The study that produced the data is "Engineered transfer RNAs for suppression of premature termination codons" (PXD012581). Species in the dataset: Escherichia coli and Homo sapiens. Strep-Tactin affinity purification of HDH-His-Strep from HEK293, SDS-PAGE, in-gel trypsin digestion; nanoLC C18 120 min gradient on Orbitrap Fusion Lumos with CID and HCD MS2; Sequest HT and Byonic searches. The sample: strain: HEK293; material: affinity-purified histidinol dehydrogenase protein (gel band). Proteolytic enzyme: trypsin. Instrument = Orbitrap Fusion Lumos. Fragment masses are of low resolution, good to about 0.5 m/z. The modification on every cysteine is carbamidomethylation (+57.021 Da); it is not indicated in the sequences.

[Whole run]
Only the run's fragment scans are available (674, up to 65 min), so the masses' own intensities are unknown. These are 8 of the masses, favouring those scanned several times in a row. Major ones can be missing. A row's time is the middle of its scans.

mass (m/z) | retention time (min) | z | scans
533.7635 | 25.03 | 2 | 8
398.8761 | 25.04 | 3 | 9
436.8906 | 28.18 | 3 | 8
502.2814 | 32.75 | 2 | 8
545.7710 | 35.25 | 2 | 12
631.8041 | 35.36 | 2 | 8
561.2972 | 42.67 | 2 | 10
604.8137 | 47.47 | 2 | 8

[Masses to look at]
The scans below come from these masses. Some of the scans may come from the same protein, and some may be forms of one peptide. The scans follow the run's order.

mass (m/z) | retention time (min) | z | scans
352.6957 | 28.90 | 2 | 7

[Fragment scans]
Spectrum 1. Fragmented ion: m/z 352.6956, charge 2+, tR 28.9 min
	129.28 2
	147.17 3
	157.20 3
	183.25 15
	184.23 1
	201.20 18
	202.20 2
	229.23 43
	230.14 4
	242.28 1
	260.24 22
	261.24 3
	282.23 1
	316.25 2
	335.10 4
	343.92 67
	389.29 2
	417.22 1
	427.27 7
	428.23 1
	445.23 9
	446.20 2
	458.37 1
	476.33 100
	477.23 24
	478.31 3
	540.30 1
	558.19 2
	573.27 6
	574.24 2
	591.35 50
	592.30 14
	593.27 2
Matches: unidentified

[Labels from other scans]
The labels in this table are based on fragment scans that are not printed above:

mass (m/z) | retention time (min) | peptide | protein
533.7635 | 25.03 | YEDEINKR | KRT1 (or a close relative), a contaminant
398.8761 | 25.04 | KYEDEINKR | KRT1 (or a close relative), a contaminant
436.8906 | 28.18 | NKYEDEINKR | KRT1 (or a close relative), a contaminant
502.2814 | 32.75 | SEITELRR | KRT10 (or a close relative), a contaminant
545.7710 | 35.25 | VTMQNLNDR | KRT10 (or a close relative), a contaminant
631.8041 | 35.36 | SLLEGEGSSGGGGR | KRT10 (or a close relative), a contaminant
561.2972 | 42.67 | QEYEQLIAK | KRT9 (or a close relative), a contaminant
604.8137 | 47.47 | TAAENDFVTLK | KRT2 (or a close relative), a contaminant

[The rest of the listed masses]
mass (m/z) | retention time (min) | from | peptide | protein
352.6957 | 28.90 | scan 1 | unknown | -